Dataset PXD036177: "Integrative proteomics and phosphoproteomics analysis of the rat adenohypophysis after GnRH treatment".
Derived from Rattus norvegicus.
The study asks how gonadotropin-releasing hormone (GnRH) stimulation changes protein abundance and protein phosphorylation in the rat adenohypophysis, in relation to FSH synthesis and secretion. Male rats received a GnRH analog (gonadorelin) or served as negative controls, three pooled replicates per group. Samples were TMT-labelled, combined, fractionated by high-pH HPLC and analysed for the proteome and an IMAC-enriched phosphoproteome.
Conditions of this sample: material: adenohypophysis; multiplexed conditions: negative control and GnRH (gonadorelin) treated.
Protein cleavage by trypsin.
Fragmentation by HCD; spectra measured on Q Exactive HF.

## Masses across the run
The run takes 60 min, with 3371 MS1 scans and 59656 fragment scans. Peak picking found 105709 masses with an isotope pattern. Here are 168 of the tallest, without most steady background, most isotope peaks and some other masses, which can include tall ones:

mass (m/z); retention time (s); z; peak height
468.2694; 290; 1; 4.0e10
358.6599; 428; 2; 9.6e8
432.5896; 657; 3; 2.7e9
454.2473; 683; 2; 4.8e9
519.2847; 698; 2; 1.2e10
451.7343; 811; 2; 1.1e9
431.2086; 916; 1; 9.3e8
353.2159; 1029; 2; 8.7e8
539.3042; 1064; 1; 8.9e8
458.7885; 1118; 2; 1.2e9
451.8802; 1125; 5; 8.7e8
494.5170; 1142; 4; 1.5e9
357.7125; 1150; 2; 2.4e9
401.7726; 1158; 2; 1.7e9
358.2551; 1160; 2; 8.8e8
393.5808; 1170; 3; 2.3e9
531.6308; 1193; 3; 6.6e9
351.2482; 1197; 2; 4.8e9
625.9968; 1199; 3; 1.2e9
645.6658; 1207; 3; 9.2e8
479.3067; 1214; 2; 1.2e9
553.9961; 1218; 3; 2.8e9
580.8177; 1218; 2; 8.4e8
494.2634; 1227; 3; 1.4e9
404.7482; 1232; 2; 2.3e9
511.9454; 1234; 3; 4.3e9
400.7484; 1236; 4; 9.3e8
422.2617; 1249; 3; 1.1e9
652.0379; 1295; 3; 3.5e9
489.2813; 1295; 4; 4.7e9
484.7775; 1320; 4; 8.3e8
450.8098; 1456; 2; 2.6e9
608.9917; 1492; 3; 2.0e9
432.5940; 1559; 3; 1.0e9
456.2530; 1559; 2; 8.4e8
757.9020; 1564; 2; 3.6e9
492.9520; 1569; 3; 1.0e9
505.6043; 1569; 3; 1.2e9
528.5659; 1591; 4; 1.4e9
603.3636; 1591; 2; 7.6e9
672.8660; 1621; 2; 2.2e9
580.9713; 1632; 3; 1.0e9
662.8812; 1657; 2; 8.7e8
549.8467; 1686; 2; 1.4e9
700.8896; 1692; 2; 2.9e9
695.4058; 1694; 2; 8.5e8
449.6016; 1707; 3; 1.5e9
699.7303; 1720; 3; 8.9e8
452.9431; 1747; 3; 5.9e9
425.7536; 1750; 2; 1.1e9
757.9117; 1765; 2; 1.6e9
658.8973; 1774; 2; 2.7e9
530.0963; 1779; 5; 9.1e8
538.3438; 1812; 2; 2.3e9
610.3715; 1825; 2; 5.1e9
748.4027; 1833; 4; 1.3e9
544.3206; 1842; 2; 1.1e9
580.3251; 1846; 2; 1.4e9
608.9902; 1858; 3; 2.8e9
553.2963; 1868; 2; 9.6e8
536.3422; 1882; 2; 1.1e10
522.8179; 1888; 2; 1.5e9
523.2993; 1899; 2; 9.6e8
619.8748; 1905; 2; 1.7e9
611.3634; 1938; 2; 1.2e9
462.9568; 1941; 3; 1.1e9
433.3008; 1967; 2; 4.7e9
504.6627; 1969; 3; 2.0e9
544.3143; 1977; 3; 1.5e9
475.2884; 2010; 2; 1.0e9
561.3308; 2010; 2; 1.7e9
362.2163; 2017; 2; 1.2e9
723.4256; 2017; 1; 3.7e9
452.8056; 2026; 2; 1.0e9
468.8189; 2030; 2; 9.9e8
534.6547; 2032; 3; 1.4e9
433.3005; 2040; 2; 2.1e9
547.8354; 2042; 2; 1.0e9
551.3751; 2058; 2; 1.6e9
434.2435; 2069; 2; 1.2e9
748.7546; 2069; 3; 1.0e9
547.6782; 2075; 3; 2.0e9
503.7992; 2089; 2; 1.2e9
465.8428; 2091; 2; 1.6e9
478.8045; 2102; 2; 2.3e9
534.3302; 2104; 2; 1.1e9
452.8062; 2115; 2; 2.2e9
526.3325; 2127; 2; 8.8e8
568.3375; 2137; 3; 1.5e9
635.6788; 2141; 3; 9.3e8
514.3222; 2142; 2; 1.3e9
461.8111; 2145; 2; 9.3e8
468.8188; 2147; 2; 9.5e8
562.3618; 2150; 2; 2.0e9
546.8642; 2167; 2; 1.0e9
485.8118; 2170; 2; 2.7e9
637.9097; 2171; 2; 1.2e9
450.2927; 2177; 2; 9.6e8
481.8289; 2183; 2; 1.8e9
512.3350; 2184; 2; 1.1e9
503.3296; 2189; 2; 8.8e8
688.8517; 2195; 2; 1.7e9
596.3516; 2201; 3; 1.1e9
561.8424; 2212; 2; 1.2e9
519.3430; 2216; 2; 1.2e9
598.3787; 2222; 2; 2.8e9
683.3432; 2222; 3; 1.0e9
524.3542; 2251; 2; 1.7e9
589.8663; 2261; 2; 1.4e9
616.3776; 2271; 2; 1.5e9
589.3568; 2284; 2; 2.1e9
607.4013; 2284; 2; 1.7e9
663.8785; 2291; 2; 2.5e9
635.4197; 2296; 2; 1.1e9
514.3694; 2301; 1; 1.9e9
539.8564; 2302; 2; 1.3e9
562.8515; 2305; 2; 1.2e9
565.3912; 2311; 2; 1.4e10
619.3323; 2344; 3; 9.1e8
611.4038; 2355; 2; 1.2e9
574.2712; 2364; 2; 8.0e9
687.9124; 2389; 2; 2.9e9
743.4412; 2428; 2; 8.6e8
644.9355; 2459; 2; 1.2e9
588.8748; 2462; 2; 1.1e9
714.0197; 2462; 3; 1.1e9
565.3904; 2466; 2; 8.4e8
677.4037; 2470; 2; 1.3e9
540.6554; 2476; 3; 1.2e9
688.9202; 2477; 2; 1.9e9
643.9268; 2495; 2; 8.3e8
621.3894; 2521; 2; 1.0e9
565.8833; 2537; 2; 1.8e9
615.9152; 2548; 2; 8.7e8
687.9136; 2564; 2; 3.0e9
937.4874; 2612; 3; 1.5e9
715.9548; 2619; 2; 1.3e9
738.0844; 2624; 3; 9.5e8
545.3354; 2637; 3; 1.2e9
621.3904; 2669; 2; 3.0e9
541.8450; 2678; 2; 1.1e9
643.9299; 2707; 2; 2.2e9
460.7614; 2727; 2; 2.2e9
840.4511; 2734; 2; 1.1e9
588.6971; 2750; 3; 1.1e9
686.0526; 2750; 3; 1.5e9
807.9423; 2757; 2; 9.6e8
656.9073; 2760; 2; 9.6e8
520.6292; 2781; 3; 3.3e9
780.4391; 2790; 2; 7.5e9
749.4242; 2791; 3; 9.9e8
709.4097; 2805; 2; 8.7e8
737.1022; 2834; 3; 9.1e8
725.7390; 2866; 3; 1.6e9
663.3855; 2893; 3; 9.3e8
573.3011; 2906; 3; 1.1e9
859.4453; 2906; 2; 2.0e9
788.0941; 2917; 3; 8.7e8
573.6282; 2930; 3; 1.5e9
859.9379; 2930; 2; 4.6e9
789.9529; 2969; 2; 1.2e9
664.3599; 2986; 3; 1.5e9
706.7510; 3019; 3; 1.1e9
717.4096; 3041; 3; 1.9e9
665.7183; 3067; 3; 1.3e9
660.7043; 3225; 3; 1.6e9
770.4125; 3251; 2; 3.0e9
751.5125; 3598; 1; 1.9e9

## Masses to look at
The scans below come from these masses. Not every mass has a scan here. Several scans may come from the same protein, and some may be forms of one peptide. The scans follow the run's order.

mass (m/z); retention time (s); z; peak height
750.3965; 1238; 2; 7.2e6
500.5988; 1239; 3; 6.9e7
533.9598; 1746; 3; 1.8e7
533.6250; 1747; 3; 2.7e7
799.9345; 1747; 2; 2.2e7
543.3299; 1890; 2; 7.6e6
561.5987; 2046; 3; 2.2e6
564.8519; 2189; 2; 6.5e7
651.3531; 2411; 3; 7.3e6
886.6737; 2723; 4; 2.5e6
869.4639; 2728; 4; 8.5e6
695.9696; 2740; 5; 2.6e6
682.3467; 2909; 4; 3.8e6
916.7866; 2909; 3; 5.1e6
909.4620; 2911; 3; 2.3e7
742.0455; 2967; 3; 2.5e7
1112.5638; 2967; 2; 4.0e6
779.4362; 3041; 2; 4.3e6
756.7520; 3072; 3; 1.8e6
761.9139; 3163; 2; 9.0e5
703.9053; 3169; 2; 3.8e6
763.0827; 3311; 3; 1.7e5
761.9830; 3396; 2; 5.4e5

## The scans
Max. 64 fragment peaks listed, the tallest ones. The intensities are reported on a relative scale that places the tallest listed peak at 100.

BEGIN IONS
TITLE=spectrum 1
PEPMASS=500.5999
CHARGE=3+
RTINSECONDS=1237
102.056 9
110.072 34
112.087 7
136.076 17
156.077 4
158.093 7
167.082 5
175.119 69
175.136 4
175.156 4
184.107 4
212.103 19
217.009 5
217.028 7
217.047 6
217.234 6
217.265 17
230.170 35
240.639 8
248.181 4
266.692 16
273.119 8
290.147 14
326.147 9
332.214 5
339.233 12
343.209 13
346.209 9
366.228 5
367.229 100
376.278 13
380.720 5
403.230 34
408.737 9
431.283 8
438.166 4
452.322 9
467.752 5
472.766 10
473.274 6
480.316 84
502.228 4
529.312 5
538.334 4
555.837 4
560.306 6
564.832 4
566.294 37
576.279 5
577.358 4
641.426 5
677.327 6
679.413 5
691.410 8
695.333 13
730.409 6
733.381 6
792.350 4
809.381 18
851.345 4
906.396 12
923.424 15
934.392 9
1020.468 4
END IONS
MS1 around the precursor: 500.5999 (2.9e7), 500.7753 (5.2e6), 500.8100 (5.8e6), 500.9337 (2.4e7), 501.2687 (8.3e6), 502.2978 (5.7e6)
Rank 1: [TMT6plex]-HLPNNEYIDR
Confidence in the match: secure
What each peak is: [(367.229, "b(1)"), (480.316, "b(2)"), (175.119, "y(1)"), (566.294, "y(4)"), (230.170, "intact tag"), (110.072, "immonium H"), (403.230, "y(3)"), (212.103, "int PN"), (809.381, "y(6)"), (136.076, "immonium Y"), (923.424, "y(7)"), (290.147, "y(2)"), (695.333, "y(5)"), (339.233, "a(1)"), (906.396, "y(7)-NH3"), (452.322, "a(2)"), (102.056, "immonium E"), (346.209, "b(4)++"), (326.147, "int PNN"), (691.410, "b(4)"), (273.119, "y(2)-NH3"), (158.093, "y(1)-NH3"), (112.087, "immonium R-NH3"), (677.327, "y(5)-H2O"), (467.752, "b(6)++"), (502.228, "y(8)-NH3++"), (184.107, "int PN-CO"), (792.350, "y(6)-NH3"), (1020.468, "y(8)")]

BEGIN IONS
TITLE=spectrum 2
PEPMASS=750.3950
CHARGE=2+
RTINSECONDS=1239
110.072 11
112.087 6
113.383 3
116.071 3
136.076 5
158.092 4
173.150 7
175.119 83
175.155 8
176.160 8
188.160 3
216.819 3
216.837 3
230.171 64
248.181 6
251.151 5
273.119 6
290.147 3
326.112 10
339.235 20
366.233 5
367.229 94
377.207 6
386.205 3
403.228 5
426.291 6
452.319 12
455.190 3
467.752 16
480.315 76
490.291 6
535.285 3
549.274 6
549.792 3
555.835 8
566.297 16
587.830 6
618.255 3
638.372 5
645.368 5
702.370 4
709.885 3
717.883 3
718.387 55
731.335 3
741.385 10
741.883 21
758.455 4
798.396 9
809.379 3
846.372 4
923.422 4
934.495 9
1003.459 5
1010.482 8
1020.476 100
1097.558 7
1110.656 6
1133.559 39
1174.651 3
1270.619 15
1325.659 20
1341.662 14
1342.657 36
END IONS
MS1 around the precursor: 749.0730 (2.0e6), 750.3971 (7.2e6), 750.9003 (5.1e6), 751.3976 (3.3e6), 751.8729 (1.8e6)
The same neutral mass as scan 1, in a different charge state and at about the same time. The peaks in common include that scan's b(6)++, y(1), y(2), y(3), y(4), y(6), y(7) and y(8).
Rank 1: [TMT6plex]-HLPNNEYIDR
Confidence in the match: secure
What each peak is: [(1020.476, "y(8)"), (367.229, "b(1)"), (175.119, "y(1)"), (480.315, "b(2)"), (230.171, "intact tag"), (1133.559, "y(9)"), (741.883, "precursor-NH3++"), (1325.659, "b(9)"), (339.235, "a(1)"), (467.752, "b(6)++"), (566.297, "y(4)"), (452.319, "a(2)"), (110.072, "immonium H"), (741.385, "precursor-H2O++"), (934.495, "b(6)"), (1097.558, "b(7)"), (273.119, "y(2)-NH3"), (112.087, "immonium R-NH3"), (136.076, "immonium Y"), (403.228, "y(3)"), (158.092, "y(1)-NH3"), (923.422, "y(7)"), (455.190, "int PNNE"), (290.147, "y(2)"), (731.335, "int PNNEYI"), (386.205, "y(3)-NH3"), (618.255, "int PNNEY"), (809.379, "y(6)")]

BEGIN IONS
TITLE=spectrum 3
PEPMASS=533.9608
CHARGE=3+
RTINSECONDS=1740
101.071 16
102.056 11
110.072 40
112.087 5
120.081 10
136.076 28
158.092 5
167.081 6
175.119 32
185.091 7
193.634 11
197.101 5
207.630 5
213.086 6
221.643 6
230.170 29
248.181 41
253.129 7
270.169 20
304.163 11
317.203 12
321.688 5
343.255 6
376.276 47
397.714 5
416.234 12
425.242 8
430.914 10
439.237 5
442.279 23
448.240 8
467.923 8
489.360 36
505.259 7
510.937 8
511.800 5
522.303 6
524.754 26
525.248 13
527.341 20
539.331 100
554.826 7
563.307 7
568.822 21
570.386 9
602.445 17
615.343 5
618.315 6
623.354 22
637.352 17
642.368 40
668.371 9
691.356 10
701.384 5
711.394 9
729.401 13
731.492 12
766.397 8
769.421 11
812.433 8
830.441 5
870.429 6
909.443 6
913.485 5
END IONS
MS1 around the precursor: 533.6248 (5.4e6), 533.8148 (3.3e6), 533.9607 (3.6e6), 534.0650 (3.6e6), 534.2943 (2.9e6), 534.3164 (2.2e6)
Rank 1: [TMT6plex]-SPLDSTTEPPAVR selected as M+1
Confidence in the match: secure
What each peak is: [(539.331, "y(5)"), (642.368, "b(4)"), (175.119, "y(1)"), (230.170, "intact tag"), (442.279, "y(4)"), (270.169, "y(5)++"), (527.341, "b(3)"), (729.401, "b(5)"), (317.203, "b(1)"), (769.421, "y(7)"), (102.056, "immonium E"), (668.371, "y(6)"), (711.394, "b(5)-H2O"), (812.433, "b(6)-H2O"), (522.303, "y(5)-NH3"), (221.643, "y(4)++"), (913.485, "b(7)-H2O"), (158.092, "y(1)-NH3"), (830.441, "b(6)"), (112.087, "immonium R-NH3")]

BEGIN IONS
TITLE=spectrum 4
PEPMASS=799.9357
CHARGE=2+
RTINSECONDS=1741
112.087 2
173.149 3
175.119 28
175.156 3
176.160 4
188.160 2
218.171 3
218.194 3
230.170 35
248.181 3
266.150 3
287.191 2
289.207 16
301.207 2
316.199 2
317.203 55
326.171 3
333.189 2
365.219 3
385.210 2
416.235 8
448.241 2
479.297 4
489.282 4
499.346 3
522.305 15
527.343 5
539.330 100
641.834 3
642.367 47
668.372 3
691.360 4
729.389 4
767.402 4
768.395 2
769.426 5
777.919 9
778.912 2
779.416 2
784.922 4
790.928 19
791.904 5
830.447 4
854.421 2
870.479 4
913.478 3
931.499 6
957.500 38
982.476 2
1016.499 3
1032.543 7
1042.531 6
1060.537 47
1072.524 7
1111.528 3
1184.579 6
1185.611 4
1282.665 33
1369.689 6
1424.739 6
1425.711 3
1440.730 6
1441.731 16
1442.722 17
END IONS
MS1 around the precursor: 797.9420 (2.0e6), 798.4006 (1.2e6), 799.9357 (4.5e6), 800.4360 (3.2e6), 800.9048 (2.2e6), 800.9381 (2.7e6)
Rank 1: [TMT6plex]-SPLDSTTEPPAVR
Confidence in the match: secure
What each peak is: [(539.330, "y(5)"), (317.203, "b(1)"), (1060.537, "b(8)"), (642.367, "b(4)"), (957.500, "y(9)"), (230.170, "intact tag"), (1282.665, "y(12)"), (175.119, "y(1)"), (790.928, "precursor-H2O++"), (289.207, "a(1)"), (522.305, "y(5)-NH3"), (1032.543, "a(8)"), (1072.524, "y(10)"), (1042.531, "b(8)-H2O"), (931.499, "b(7)"), (1424.739, "b(12)"), (527.343, "b(3)"), (769.426, "y(7)"), (1185.611, "y(11)"), (830.447, "b(6)"), (266.150, "int PPA"), (365.219, "int PPAV"), (641.834, "y(12)++"), (326.171, "int PLD"), (913.478, "b(7)-H2O"), (668.372, "y(6)"), (499.346, "a(3)"), (385.210, "y(7)++"), (112.087, "immonium R-NH3")]

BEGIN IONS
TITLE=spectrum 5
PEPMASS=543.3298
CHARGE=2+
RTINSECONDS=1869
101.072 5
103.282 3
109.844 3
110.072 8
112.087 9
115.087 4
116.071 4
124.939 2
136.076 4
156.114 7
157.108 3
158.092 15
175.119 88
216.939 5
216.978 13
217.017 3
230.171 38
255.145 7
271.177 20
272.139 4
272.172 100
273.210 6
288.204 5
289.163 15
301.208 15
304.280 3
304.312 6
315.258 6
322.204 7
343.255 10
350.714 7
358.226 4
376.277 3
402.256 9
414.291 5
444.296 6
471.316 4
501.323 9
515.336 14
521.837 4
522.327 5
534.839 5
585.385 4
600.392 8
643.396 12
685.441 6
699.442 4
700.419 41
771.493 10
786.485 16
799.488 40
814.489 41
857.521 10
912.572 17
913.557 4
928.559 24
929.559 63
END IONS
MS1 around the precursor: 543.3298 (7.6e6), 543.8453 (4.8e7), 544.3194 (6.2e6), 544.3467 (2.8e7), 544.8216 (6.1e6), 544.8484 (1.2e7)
Rank 1: not identified

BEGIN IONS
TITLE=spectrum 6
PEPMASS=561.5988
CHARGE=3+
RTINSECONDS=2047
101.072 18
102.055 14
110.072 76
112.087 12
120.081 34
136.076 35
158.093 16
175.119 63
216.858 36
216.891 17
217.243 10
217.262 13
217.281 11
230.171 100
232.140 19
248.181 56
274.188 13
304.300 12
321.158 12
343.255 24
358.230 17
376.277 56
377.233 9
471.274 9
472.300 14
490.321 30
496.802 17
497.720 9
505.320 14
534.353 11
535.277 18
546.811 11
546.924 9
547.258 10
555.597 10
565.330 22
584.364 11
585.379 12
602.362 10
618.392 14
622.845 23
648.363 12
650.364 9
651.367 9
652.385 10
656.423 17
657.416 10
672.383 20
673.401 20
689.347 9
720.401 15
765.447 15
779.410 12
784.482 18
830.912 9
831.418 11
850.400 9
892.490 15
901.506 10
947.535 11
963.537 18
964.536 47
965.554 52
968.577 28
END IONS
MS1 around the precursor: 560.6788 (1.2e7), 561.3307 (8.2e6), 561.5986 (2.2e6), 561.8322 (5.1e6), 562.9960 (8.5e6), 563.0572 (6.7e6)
Rank 1: unknown

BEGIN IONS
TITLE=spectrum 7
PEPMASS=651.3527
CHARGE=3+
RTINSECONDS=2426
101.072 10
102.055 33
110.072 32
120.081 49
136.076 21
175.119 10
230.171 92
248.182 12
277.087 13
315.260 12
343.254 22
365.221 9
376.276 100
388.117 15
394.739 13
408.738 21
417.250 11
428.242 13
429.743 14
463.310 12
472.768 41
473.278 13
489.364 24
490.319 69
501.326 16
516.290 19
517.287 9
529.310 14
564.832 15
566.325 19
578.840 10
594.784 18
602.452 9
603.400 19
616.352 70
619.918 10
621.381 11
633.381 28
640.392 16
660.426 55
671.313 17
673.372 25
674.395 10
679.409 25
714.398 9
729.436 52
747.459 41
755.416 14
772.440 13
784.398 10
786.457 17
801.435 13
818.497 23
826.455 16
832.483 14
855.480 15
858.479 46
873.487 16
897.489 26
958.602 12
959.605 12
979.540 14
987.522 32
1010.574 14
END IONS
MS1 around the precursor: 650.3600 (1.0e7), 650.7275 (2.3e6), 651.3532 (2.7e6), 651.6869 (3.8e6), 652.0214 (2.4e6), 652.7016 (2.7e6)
Rank 1: [TMT6plex]-SAIDLEEM[Oxidation]ASGLNK[TMT6plex]
Confidence in the match: secure
What each peak is: [(376.276, "y(1)"), (230.171, "intact tag"), (616.352, "b(4)"), (490.319, "y(2)"), (660.426, "y(4)"), (729.436, "b(5)"), (858.479, "b(6)"), (747.459, "y(5)"), (102.055, "immonium E"), (987.522, "b(7)"), (818.497, "y(6)"), (603.400, "y(3)"), (501.326, "b(3)")]

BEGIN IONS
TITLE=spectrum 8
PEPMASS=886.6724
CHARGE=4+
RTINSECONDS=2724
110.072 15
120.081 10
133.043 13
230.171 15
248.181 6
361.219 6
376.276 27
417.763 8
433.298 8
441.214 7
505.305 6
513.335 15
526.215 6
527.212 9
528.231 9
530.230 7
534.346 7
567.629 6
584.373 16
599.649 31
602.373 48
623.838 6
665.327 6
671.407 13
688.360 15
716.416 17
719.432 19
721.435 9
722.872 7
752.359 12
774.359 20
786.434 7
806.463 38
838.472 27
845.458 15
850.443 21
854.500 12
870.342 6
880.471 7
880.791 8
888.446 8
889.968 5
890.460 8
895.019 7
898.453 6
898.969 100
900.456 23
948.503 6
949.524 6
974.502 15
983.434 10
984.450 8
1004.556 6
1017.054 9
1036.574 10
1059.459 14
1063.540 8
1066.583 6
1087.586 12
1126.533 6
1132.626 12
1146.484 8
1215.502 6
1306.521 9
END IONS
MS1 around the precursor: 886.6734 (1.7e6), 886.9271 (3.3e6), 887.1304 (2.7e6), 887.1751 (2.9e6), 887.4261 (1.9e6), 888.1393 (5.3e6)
Rank 1: [TMT6plex]-FQC[Carbamidomethyl]SFC[Carbamidomethyl]SC[Carbamidomethyl]INDVPPQYFQHLDHTGK[TMT6plex]
Confidence in the match: secure
What each peak is: [(898.969, "y(13)++"), (599.649, "y(13)+++"), (376.276, "y(1)"), (850.443, "y(12)++"), (230.171, "intact tag"), (110.072, "immonium H"), (1059.459, "b(6)"), (133.043, "immonium C(cam)"), (671.407, "y(4)"), (752.359, "b(4)"), (1036.574, "y(7)"), (120.081, "immonium F"), (1306.521, "b(8)"), (890.460, "y(13)-NH3++"), (1146.484, "b(7)"), (433.298, "y(2)"), (534.346, "y(3)"), (786.434, "y(5)"), (948.503, "y(14)++"), (665.327, "b(3)"), (889.968, "y(13)-H2O++")]

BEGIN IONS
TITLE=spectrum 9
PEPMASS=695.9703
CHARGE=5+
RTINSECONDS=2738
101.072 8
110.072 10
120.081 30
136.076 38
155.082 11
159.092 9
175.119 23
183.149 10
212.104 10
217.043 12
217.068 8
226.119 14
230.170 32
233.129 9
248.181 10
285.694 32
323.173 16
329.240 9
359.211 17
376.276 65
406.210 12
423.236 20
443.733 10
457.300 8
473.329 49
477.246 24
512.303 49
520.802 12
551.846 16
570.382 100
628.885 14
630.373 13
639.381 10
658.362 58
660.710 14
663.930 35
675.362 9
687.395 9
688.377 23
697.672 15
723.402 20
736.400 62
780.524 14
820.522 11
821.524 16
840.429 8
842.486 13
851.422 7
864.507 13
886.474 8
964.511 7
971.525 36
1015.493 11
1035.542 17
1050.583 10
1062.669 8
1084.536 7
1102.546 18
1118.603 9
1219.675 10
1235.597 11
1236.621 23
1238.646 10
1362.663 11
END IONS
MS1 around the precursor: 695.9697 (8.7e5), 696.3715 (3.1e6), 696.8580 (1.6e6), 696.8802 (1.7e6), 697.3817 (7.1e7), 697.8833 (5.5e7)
Rank 1: [TMT6plex]-GPQPNYESPYPGAPTFGTQPGPPQPLPPK[TMT6plex] selected as M+1
Confidence in the match: probable
What each peak is: [(570.382, "y(3)"), (376.276, "y(1)"), (473.329, "y(2)"), (512.303, "b(3)"), (136.076, "immonium Y"), (971.525, "y(17)-NH3++"), (285.694, "y(3)++"), (230.170, "intact tag"), (120.081, "immonium F"), (477.246, "int PGPPQ"), (723.402, "b(5)"), (1102.546, "b(8)"), (323.173, "int PQP"), (551.846, "y(8)++"), (226.119, "int PQ"), (628.885, "y(10)++"), (780.524, "y(5)"), (1015.493, "b(7)"), (155.082, "int PG"), (1362.663, "b(10)"), (212.104, "int PN"), (886.474, "b(6)"), (101.072, "immonium Q"), (1084.536, "b(8)-H2O")]

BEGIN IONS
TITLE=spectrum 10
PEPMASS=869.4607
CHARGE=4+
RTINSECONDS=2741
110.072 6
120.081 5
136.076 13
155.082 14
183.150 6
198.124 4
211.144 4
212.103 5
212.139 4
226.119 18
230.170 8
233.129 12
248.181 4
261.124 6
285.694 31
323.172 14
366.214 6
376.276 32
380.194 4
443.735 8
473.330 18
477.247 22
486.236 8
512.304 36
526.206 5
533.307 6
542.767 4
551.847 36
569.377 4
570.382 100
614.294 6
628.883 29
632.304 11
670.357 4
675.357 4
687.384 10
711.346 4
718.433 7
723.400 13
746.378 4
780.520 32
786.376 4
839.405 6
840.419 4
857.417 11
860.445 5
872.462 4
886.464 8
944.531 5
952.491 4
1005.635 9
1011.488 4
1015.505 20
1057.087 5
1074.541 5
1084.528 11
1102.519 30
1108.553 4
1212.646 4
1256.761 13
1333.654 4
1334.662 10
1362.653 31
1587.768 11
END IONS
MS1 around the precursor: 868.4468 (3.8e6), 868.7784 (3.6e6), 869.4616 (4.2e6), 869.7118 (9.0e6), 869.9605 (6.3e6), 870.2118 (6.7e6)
Rank 1: [TMT6plex]-GPQPNYESPYPGAPTFGTQPGPPQPLPPK[TMT6plex]
Confidence in the match: secure
What each peak is: [(570.382, "y(3)"), (551.847, "y(8)++"), (512.304, "b(3)"), (376.276, "y(1)"), (780.520, "y(5)"), (285.694, "y(3)++"), (1362.653, "b(10)"), (628.883, "y(10)++"), (477.247, "int PGPPQ"), (1015.505, "b(7)"), (473.330, "y(2)"), (226.119, "int PQ"), (323.172, "int PQP"), (155.082, "int PG"), (1256.761, "y(10)"), (136.076, "immonium Y"), (723.400, "b(5)"), (233.129, "int PY-CO"), (1587.768, "b(13)"), (1084.528, "b(8)-H2O"), (632.304, "int PTFGTQ"), (1334.662, "a(10)"), (1005.635, "y(7)"), (486.236, "int PYPGA"), (230.170, "intact tag"), (886.464, "b(6)"), (183.150, "int PL-CO"), (533.307, "int PPQPL"), (261.124, "int PY"), (120.081, "immonium F"), (212.103, "int PN"), (944.531, "y(16)++"), (1057.087, "y(19)++"), (198.124, "int PQ-CO"), (211.144, "int PL"), (380.194, "int QPGP")]

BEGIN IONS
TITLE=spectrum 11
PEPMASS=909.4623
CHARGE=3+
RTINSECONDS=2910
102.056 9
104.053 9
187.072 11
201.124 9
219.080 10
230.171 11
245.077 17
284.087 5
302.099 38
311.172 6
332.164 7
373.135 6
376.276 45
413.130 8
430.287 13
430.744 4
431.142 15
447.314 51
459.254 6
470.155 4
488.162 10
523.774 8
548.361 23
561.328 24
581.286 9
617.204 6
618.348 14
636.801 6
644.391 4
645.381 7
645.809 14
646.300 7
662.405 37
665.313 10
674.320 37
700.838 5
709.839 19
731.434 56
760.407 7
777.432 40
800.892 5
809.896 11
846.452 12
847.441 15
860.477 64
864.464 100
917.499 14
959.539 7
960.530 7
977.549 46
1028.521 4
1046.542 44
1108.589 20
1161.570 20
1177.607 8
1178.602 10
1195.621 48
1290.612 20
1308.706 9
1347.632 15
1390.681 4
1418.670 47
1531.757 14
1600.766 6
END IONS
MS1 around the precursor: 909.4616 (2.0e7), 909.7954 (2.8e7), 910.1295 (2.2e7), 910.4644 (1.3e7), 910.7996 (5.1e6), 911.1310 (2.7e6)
Rank 1: [TMT6plex]-SIMGLEGEDEGAISMLSDNTAK[TMT6plex]
Confidence in the match: secure
What each peak is: [(864.464, "y(6)"), (860.477, "b(6)"), (731.434, "b(5)"), (447.314, "y(2)"), (1195.621, "y(9)"), (1418.670, "b(12)"), (977.549, "y(7)"), (376.276, "y(1)"), (1046.542, "b(8)"), (777.432, "y(5)"), (302.099, "int GED"), (662.405, "y(4)"), (561.328, "b(3)"), (548.361, "y(3)"), (1290.612, "b(10)"), (1161.570, "b(9)"), (1108.589, "y(8)"), (245.077, "int ED"), (847.441, "y(6)-NH3"), (1347.632, "b(11)"), (431.142, "int EGED"), (917.499, "b(7)"), (1531.757, "b(13)"), (618.348, "b(4)"), (430.287, "b(2)"), (846.452, "y(6)-H2O"), (187.072, "int EG"), (230.171, "intact tag"), (1178.602, "y(9)-NH3"), (219.080, "int SM"), (1308.706, "y(10)"), (104.053, "immonium M"), (201.124, "int IS"), (102.056, "immonium E"), (1177.607, "y(9)-H2O"), (332.164, "int ISM"), (959.539, "y(7)-H2O"), (960.530, "y(7)-NH3"), (645.381, "y(4)-NH3"), (760.407, "y(5)-NH3"), (1600.766, "b(14)-H2O"), (373.135, "int DEGA"), (284.087, "int GED-H2O"), (644.391, "y(4)-H2O"), (1028.521, "b(8)-H2O"), (1390.681, "a(12)")]

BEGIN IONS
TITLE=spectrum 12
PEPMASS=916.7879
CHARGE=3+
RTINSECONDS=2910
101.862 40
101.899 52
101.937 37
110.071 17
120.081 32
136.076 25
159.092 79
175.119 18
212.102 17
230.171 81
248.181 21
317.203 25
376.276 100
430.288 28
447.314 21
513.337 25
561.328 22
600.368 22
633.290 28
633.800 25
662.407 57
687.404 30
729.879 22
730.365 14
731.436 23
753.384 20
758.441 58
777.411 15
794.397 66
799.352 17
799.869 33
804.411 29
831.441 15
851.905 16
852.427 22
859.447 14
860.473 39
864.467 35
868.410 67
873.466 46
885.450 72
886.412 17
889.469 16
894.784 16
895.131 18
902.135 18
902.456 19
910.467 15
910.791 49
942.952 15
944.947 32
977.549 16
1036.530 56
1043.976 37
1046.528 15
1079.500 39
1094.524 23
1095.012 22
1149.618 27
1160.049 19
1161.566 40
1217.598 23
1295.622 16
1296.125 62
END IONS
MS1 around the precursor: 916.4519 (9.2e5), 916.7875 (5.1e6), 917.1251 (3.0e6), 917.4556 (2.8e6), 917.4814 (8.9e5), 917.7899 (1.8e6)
Rank 1: no peptide assigned

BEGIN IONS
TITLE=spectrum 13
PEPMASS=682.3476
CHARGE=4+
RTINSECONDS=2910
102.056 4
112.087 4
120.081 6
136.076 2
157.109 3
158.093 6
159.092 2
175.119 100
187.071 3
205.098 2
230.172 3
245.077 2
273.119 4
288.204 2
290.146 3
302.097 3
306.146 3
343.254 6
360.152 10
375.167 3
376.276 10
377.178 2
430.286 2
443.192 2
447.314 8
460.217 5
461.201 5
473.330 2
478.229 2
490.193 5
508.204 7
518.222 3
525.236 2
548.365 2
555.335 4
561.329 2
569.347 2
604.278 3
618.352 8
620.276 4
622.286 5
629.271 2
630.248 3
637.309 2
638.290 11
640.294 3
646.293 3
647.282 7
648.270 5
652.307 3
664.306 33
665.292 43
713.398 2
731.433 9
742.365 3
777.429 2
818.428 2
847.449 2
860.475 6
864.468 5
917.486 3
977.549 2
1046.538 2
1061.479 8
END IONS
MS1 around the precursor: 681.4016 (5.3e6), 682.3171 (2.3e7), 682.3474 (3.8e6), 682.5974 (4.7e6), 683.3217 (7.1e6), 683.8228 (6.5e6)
The same neutral mass as scan 11, in a different charge state and at about the same time. Shared peaks include scan 11's b(7), b(8), y(1), y(2), y(3), y(5), y(6) and y(7).
Rank 1: [TMT6plex]-SIMGLEGEDEGAISMLSDNTAK[TMT6plex]
Confidence in the match: secure
What each peak is: [(376.276, "y(1)"), (731.433, "b(5)"), (447.314, "y(2)"), (618.352, "b(4)"), (860.475, "b(6)"), (864.468, "y(6)"), (102.056, "immonium E"), (230.172, "intact tag"), (917.486, "b(7)"), (561.329, "b(3)"), (548.365, "y(3)"), (977.549, "y(7)"), (777.429, "y(5)"), (1046.538, "b(8)"), (430.286, "b(2)")]

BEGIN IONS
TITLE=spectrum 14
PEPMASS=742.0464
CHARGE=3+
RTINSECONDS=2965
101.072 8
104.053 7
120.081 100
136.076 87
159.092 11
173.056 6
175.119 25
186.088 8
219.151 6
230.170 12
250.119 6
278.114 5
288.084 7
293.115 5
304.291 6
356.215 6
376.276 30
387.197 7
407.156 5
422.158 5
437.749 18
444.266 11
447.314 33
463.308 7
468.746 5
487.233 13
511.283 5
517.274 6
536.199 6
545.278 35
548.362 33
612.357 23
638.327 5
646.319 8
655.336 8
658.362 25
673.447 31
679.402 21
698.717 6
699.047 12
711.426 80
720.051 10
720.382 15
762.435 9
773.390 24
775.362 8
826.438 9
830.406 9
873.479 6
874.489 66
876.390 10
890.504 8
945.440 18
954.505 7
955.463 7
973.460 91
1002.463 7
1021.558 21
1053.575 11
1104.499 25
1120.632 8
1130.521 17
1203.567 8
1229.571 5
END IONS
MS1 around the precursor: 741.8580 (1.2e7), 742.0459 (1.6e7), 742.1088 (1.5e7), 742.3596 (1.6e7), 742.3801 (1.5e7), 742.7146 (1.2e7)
Rank 1: [TMT6plex]-DVPAVYFVMPTEENIDR
Confidence in the match: secure
What each peak is: [(120.081, "immonium F"), (973.460, "y(8)"), (136.076, "immonium Y"), (711.426, "b(5)"), (874.489, "b(6)"), (1104.499, "y(9)"), (175.119, "y(1)"), (612.357, "b(4)"), (1021.558, "b(7)"), (487.233, "y(8)++"), (230.170, "intact tag"), (444.266, "b(2)"), (646.319, "y(5)"), (775.362, "y(6)"), (1203.567, "y(10)"), (1120.632, "b(8)"), (104.053, "immonium M"), (517.274, "y(4)")]

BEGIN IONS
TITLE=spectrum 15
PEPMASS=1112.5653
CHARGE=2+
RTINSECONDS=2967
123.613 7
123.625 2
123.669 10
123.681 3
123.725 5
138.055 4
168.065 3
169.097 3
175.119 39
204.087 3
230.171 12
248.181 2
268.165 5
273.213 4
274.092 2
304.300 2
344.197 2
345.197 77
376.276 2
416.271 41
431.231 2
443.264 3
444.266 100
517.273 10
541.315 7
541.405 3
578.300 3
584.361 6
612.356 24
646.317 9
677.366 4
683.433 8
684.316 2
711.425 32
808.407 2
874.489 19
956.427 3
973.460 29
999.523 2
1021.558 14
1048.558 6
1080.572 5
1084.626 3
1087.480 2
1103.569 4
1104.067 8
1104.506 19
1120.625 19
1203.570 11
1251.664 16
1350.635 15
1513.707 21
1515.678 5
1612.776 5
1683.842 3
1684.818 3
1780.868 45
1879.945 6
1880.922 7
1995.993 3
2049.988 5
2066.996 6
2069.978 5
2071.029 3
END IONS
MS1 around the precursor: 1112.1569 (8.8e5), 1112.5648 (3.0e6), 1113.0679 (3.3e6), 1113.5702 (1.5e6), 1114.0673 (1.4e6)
Same neutral mass as scan 14, at another charge and at about the same time. The peaks in common include that scan's b(7), b(8), y(1), y(4), y(5), y(8), y(9) and y(10).
Rank 1: [TMT6plex]-DVPAVYFVMPTEENIDR
Confidence in the match: secure
What each peak is: [(444.266, "b(2)"), (345.197, "b(1)"), (1780.868, "y(15)"), (416.271, "a(2)"), (175.119, "y(1)"), (711.425, "b(5)"), (973.460, "y(8)"), (612.356, "b(4)"), (1513.707, "y(12)"), (1120.625, "b(8)"), (1104.506, "y(9)"), (874.489, "b(6)"), (1251.664, "b(9)"), (1350.635, "y(11)"), (1021.558, "b(7)"), (230.171, "intact tag"), (1203.570, "y(10)"), (517.273, "y(4)"), (646.317, "y(5)"), (683.433, "a(5)"), (541.315, "b(3)"), (1879.945, "y(16)"), (584.361, "a(4)"), (1612.776, "y(13)"), (268.165, "int VPA"), (677.366, "int PAVYFV"), (956.427, "y(8)-NH3"), (169.097, "int PA"), (578.300, "int PAVYF"), (431.231, "int PAVY"), (684.316, "int PTEENI"), (1087.480, "y(9)-NH3")]

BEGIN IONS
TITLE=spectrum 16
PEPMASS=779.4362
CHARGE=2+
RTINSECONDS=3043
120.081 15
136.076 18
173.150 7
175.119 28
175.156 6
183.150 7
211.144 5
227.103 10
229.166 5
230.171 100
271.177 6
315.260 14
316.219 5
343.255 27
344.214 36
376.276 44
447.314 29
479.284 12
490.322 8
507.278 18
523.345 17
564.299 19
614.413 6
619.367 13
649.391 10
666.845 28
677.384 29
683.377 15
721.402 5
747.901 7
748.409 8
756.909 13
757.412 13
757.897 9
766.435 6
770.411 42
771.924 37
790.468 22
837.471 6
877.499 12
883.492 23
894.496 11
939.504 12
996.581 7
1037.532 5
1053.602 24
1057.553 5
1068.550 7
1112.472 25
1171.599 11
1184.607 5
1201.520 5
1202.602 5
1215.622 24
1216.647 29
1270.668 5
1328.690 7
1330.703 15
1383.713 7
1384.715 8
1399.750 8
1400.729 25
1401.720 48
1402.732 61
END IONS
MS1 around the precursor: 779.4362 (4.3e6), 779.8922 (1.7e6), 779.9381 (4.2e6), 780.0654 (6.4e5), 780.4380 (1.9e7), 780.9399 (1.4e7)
Rank 1: [TMT6plex]-LFEFAGYNVLR
Confidence in the match: secure
What each peak is: [(230.171, "intact tag"), (175.119, "y(1)"), (343.255, "b(1)"), (1215.622, "y(10)"), (136.076, "immonium Y"), (120.081, "immonium F"), (315.260, "a(1)"), (619.367, "b(3)"), (939.504, "y(8)"), (894.496, "b(6)"), (1171.599, "b(8)"), (490.322, "b(2)"), (1068.550, "y(9)"), (766.435, "b(4)"), (837.471, "b(5)"), (271.177, "y(2)-NH3"), (721.402, "y(6)"), (1270.668, "b(9)"), (1057.553, "b(7)")]

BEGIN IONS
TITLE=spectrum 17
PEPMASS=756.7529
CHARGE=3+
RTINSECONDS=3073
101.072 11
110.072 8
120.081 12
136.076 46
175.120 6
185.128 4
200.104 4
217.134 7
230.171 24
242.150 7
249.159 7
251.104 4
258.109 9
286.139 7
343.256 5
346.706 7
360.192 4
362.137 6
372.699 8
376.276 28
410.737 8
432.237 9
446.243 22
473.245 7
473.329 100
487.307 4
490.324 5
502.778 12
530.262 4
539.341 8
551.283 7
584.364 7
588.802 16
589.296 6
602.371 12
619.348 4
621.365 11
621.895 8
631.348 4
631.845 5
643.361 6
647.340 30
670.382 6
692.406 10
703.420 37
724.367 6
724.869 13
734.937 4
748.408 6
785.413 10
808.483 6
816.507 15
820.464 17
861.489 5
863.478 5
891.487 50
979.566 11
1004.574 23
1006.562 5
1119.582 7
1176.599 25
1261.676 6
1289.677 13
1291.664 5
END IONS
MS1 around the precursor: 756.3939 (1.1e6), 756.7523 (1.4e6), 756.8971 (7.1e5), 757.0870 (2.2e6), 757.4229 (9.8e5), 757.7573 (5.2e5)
Rank 1: [TMT6plex]-GISC[Carbamidomethyl]PFLDGLYITEPK[TMT6plex]
Confidence in the match: secure
What each peak is: [(473.329, "y(2)"), (136.076, "immonium Y"), (703.420, "y(4)"), (647.340, "b(4)"), (376.276, "y(1)"), (1176.599, "b(9)"), (230.171, "intact tag"), (816.507, "y(5)"), (1289.677, "b(10)"), (120.081, "immonium F"), (602.371, "y(3)"), (979.566, "y(6)"), (584.364, "y(3)-H2O"), (1119.582, "b(8)"), (286.139, "int LDG"), (1261.676, "a(10)"), (487.307, "b(3)"), (619.348, "a(4)"), (530.262, "int PFLDG")]

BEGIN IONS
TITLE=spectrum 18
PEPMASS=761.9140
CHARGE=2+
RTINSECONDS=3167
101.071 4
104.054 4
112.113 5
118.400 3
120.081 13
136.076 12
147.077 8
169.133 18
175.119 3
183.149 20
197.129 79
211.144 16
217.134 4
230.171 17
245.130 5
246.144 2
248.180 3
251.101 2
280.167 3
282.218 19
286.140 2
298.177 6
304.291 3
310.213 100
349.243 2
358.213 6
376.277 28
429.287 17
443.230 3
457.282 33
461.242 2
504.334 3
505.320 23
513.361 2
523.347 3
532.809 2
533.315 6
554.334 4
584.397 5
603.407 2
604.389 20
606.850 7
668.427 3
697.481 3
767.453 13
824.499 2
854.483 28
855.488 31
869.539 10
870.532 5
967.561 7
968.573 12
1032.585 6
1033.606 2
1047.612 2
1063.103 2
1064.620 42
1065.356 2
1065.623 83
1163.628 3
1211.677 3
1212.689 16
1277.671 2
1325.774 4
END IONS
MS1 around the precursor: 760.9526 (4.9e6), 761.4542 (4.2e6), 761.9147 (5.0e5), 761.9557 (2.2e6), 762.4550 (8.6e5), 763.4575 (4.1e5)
Rank 1: [TMT6plex]-GLLALGDYMNVQ
Confidence in the match: probable
What each peak is: [(230.171, "intact tag"), (136.076, "immonium Y"), (869.539, "b(7)"), (147.077, "y(1)"), (1032.585, "b(8)"), (584.397, "b(4)"), (101.071, "immonium Q"), (104.054, "immonium M"), (697.481, "b(5)"), (1163.628, "b(9)"), (246.144, "y(2)"), (1277.671, "b(10)"), (513.361, "b(3)")]

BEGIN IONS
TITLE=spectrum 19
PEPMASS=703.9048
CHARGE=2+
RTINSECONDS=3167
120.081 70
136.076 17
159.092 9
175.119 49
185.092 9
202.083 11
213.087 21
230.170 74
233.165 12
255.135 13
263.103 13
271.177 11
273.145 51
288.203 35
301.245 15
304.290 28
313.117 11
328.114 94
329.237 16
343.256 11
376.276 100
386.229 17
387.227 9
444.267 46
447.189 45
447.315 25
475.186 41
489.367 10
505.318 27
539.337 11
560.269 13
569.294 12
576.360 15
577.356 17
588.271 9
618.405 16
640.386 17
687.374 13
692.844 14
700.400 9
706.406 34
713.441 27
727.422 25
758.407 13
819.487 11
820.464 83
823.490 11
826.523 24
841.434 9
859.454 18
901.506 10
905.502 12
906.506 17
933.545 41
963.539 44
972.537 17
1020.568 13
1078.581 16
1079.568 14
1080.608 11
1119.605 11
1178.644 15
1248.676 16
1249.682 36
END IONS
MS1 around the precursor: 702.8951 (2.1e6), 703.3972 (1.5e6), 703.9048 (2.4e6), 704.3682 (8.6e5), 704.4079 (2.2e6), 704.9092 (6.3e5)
Rank 1: [TMT6plex]-VDGWATLFLR
Confidence in the match: secure
What each peak is: [(230.170, "intact tag"), (120.081, "immonium F"), (175.119, "y(1)"), (444.267, "b(2)"), (963.539, "y(8)"), (288.203, "y(2)"), (859.454, "b(6)"), (972.537, "b(7)"), (906.506, "y(7)"), (329.237, "b(1)"), (1078.581, "y(9)"), (301.245, "a(1)"), (687.374, "b(4)"), (758.407, "b(5)"), (1119.605, "b(8)"), (271.177, "y(2)-NH3"), (159.092, "immonium W"), (841.434, "b(6)-H2O")]

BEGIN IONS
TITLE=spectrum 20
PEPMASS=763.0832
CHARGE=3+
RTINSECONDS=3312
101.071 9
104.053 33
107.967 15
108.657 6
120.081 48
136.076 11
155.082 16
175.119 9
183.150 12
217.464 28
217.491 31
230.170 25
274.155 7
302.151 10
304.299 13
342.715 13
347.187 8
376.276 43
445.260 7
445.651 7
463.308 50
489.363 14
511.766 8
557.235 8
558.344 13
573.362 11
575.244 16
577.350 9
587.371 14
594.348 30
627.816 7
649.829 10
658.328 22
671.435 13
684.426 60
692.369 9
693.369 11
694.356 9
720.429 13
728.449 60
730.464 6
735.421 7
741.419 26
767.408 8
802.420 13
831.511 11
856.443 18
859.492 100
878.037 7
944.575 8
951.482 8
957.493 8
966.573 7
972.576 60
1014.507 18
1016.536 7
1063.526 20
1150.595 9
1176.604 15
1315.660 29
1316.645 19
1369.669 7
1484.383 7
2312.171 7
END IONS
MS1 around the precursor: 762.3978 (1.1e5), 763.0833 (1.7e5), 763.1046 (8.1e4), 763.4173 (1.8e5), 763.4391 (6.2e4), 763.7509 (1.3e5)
Rank 1: [TMT6plex]-SQILGMIPGFGTDFMSK[TMT6plex]
Confidence in the match: secure
What each peak is: [(859.492, "b(6)"), (728.449, "b(5)"), (972.576, "b(7)"), (463.308, "y(2)"), (120.081, "immonium F"), (376.276, "y(1)"), (104.053, "immonium M"), (594.348, "y(3)"), (1315.660, "y(10)"), (741.419, "y(4)"), (230.170, "intact tag"), (658.328, "y(10)++"), (856.443, "y(5)"), (1014.507, "y(7)"), (575.244, "int PGFGTD"), (155.082, "int PG"), (671.435, "b(4)"), (558.344, "b(3)"), (302.151, "int PGF"), (101.071, "immonium Q"), (944.575, "a(7)"), (957.493, "y(6)"), (445.260, "b(2)")]

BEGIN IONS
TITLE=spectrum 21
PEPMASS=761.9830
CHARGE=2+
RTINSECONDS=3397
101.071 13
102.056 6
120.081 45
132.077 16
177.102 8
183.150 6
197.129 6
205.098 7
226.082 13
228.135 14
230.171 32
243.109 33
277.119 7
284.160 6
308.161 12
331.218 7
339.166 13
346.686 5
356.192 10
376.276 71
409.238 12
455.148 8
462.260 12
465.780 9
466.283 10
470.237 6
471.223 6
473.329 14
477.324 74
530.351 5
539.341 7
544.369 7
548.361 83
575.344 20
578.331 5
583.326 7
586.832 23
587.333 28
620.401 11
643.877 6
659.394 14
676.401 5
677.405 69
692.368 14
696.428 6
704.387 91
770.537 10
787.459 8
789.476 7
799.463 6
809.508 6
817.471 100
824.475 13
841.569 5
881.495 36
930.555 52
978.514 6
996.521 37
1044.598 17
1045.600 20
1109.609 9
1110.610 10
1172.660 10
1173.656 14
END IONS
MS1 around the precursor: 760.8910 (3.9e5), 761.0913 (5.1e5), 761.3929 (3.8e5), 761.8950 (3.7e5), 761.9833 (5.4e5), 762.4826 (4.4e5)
Rank 1: unassigned
Part of the spectrum fits: [TMT6plex]-TMLELLNQLDGFEATK[TMT6plex] [z=3] - y(1) 376.276, b(2) 462.260, y(2) 477.324, y(3) 548.361, b(3) 575.344, y(4) 677.405, b(4) 704.387, b(5) 817.471, y(5) 824.475, y(6) 881.495, b(6) 930.555, y(7) 996.521, b(7) 1044.598, y(8) 1109.609, b(8) 1172.660

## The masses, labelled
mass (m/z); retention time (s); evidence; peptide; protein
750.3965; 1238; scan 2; [TMT6plex]-HLPNNEYIDR; Rars1
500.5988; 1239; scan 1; [TMT6plex]-HLPNNEYIDR; Rars1
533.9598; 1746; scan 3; [TMT6plex]-SPLDSTTEPPAVR selected as M+1; Sec24c
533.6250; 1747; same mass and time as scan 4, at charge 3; [TMT6plex]-SPLDSTTEPPAVR; Sec24c
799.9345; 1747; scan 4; [TMT6plex]-SPLDSTTEPPAVR; Sec24c
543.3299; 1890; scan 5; unlabelled; -
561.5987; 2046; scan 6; unlabelled; -
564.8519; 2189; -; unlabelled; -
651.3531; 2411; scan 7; [TMT6plex]-SAIDLEEM[Oxidation]ASGLNK[TMT6plex]; Srp54
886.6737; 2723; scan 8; [TMT6plex]-FQC[Carbamidomethyl]SFC[Carbamidomethyl]SC[Carbamidomethyl]INDVPPQYFQHLDHTGK[TMT6plex]; Sec24c
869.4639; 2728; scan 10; [TMT6plex]-GPQPNYESPYPGAPTFGTQPGPPQPLPPK[TMT6plex]; Sec24c
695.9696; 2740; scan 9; [TMT6plex]-GPQPNYESPYPGAPTFGTQPGPPQPLPPK[TMT6plex] selected as M+1; Sec24c
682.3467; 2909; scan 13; [TMT6plex]-SIMGLEGEDEGAISMLSDNTAK[TMT6plex]; Scfd1
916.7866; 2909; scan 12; unlabelled; -
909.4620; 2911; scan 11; [TMT6plex]-SIMGLEGEDEGAISMLSDNTAK[TMT6plex]; Scfd1
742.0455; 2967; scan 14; [TMT6plex]-DVPAVYFVMPTEENIDR; Scfd1
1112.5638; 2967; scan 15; [TMT6plex]-DVPAVYFVMPTEENIDR; Scfd1
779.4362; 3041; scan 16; [TMT6plex]-LFEFAGYNVLR; Rars1
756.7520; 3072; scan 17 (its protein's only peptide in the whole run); [TMT6plex]-GISC[Carbamidomethyl]PFLDGLYITEPK[TMT6plex]; Haus7 (rests on one peptide)
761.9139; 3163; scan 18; [TMT6plex]-GLLALGDYMNVQ; Eif4a3
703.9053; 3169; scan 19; [TMT6plex]-VDGWATLFLR; Itga3
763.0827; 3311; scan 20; [TMT6plex]-SQILGMIPGFGTDFMSK[TMT6plex]; Srp54
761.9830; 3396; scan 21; unlabelled; -

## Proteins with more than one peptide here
- Scans 1, 2 and 16: 2 peptides of Arginine--tRNA ligase, cytoplasmic (Rars1, P40329). These scans cover residues 144-153 and 224-234 of its 660 residues.
- Scans 3, 4, 8, 9 and 10: 3 peptides of SEC24 homolog C, COPII coat complex component (Sec24c, A0A0G2K626). These scans cover residues 292-320, 469-493 and 981-993 of its 1118 residues.
- Scans 7 and 20: 2 peptides of Signal recognition particle subunit SRP54 (Srp54, Q6AYB5). These scans cover residues 58-71 and 346-362 of its 504 residues.
- Scans 11, 13, 14 and 15: 2 peptides of Sec1 family domain-containing protein 1 (Scfd1, Q62991). These scans cover residues 80-96 and 355-376 of its 637 residues.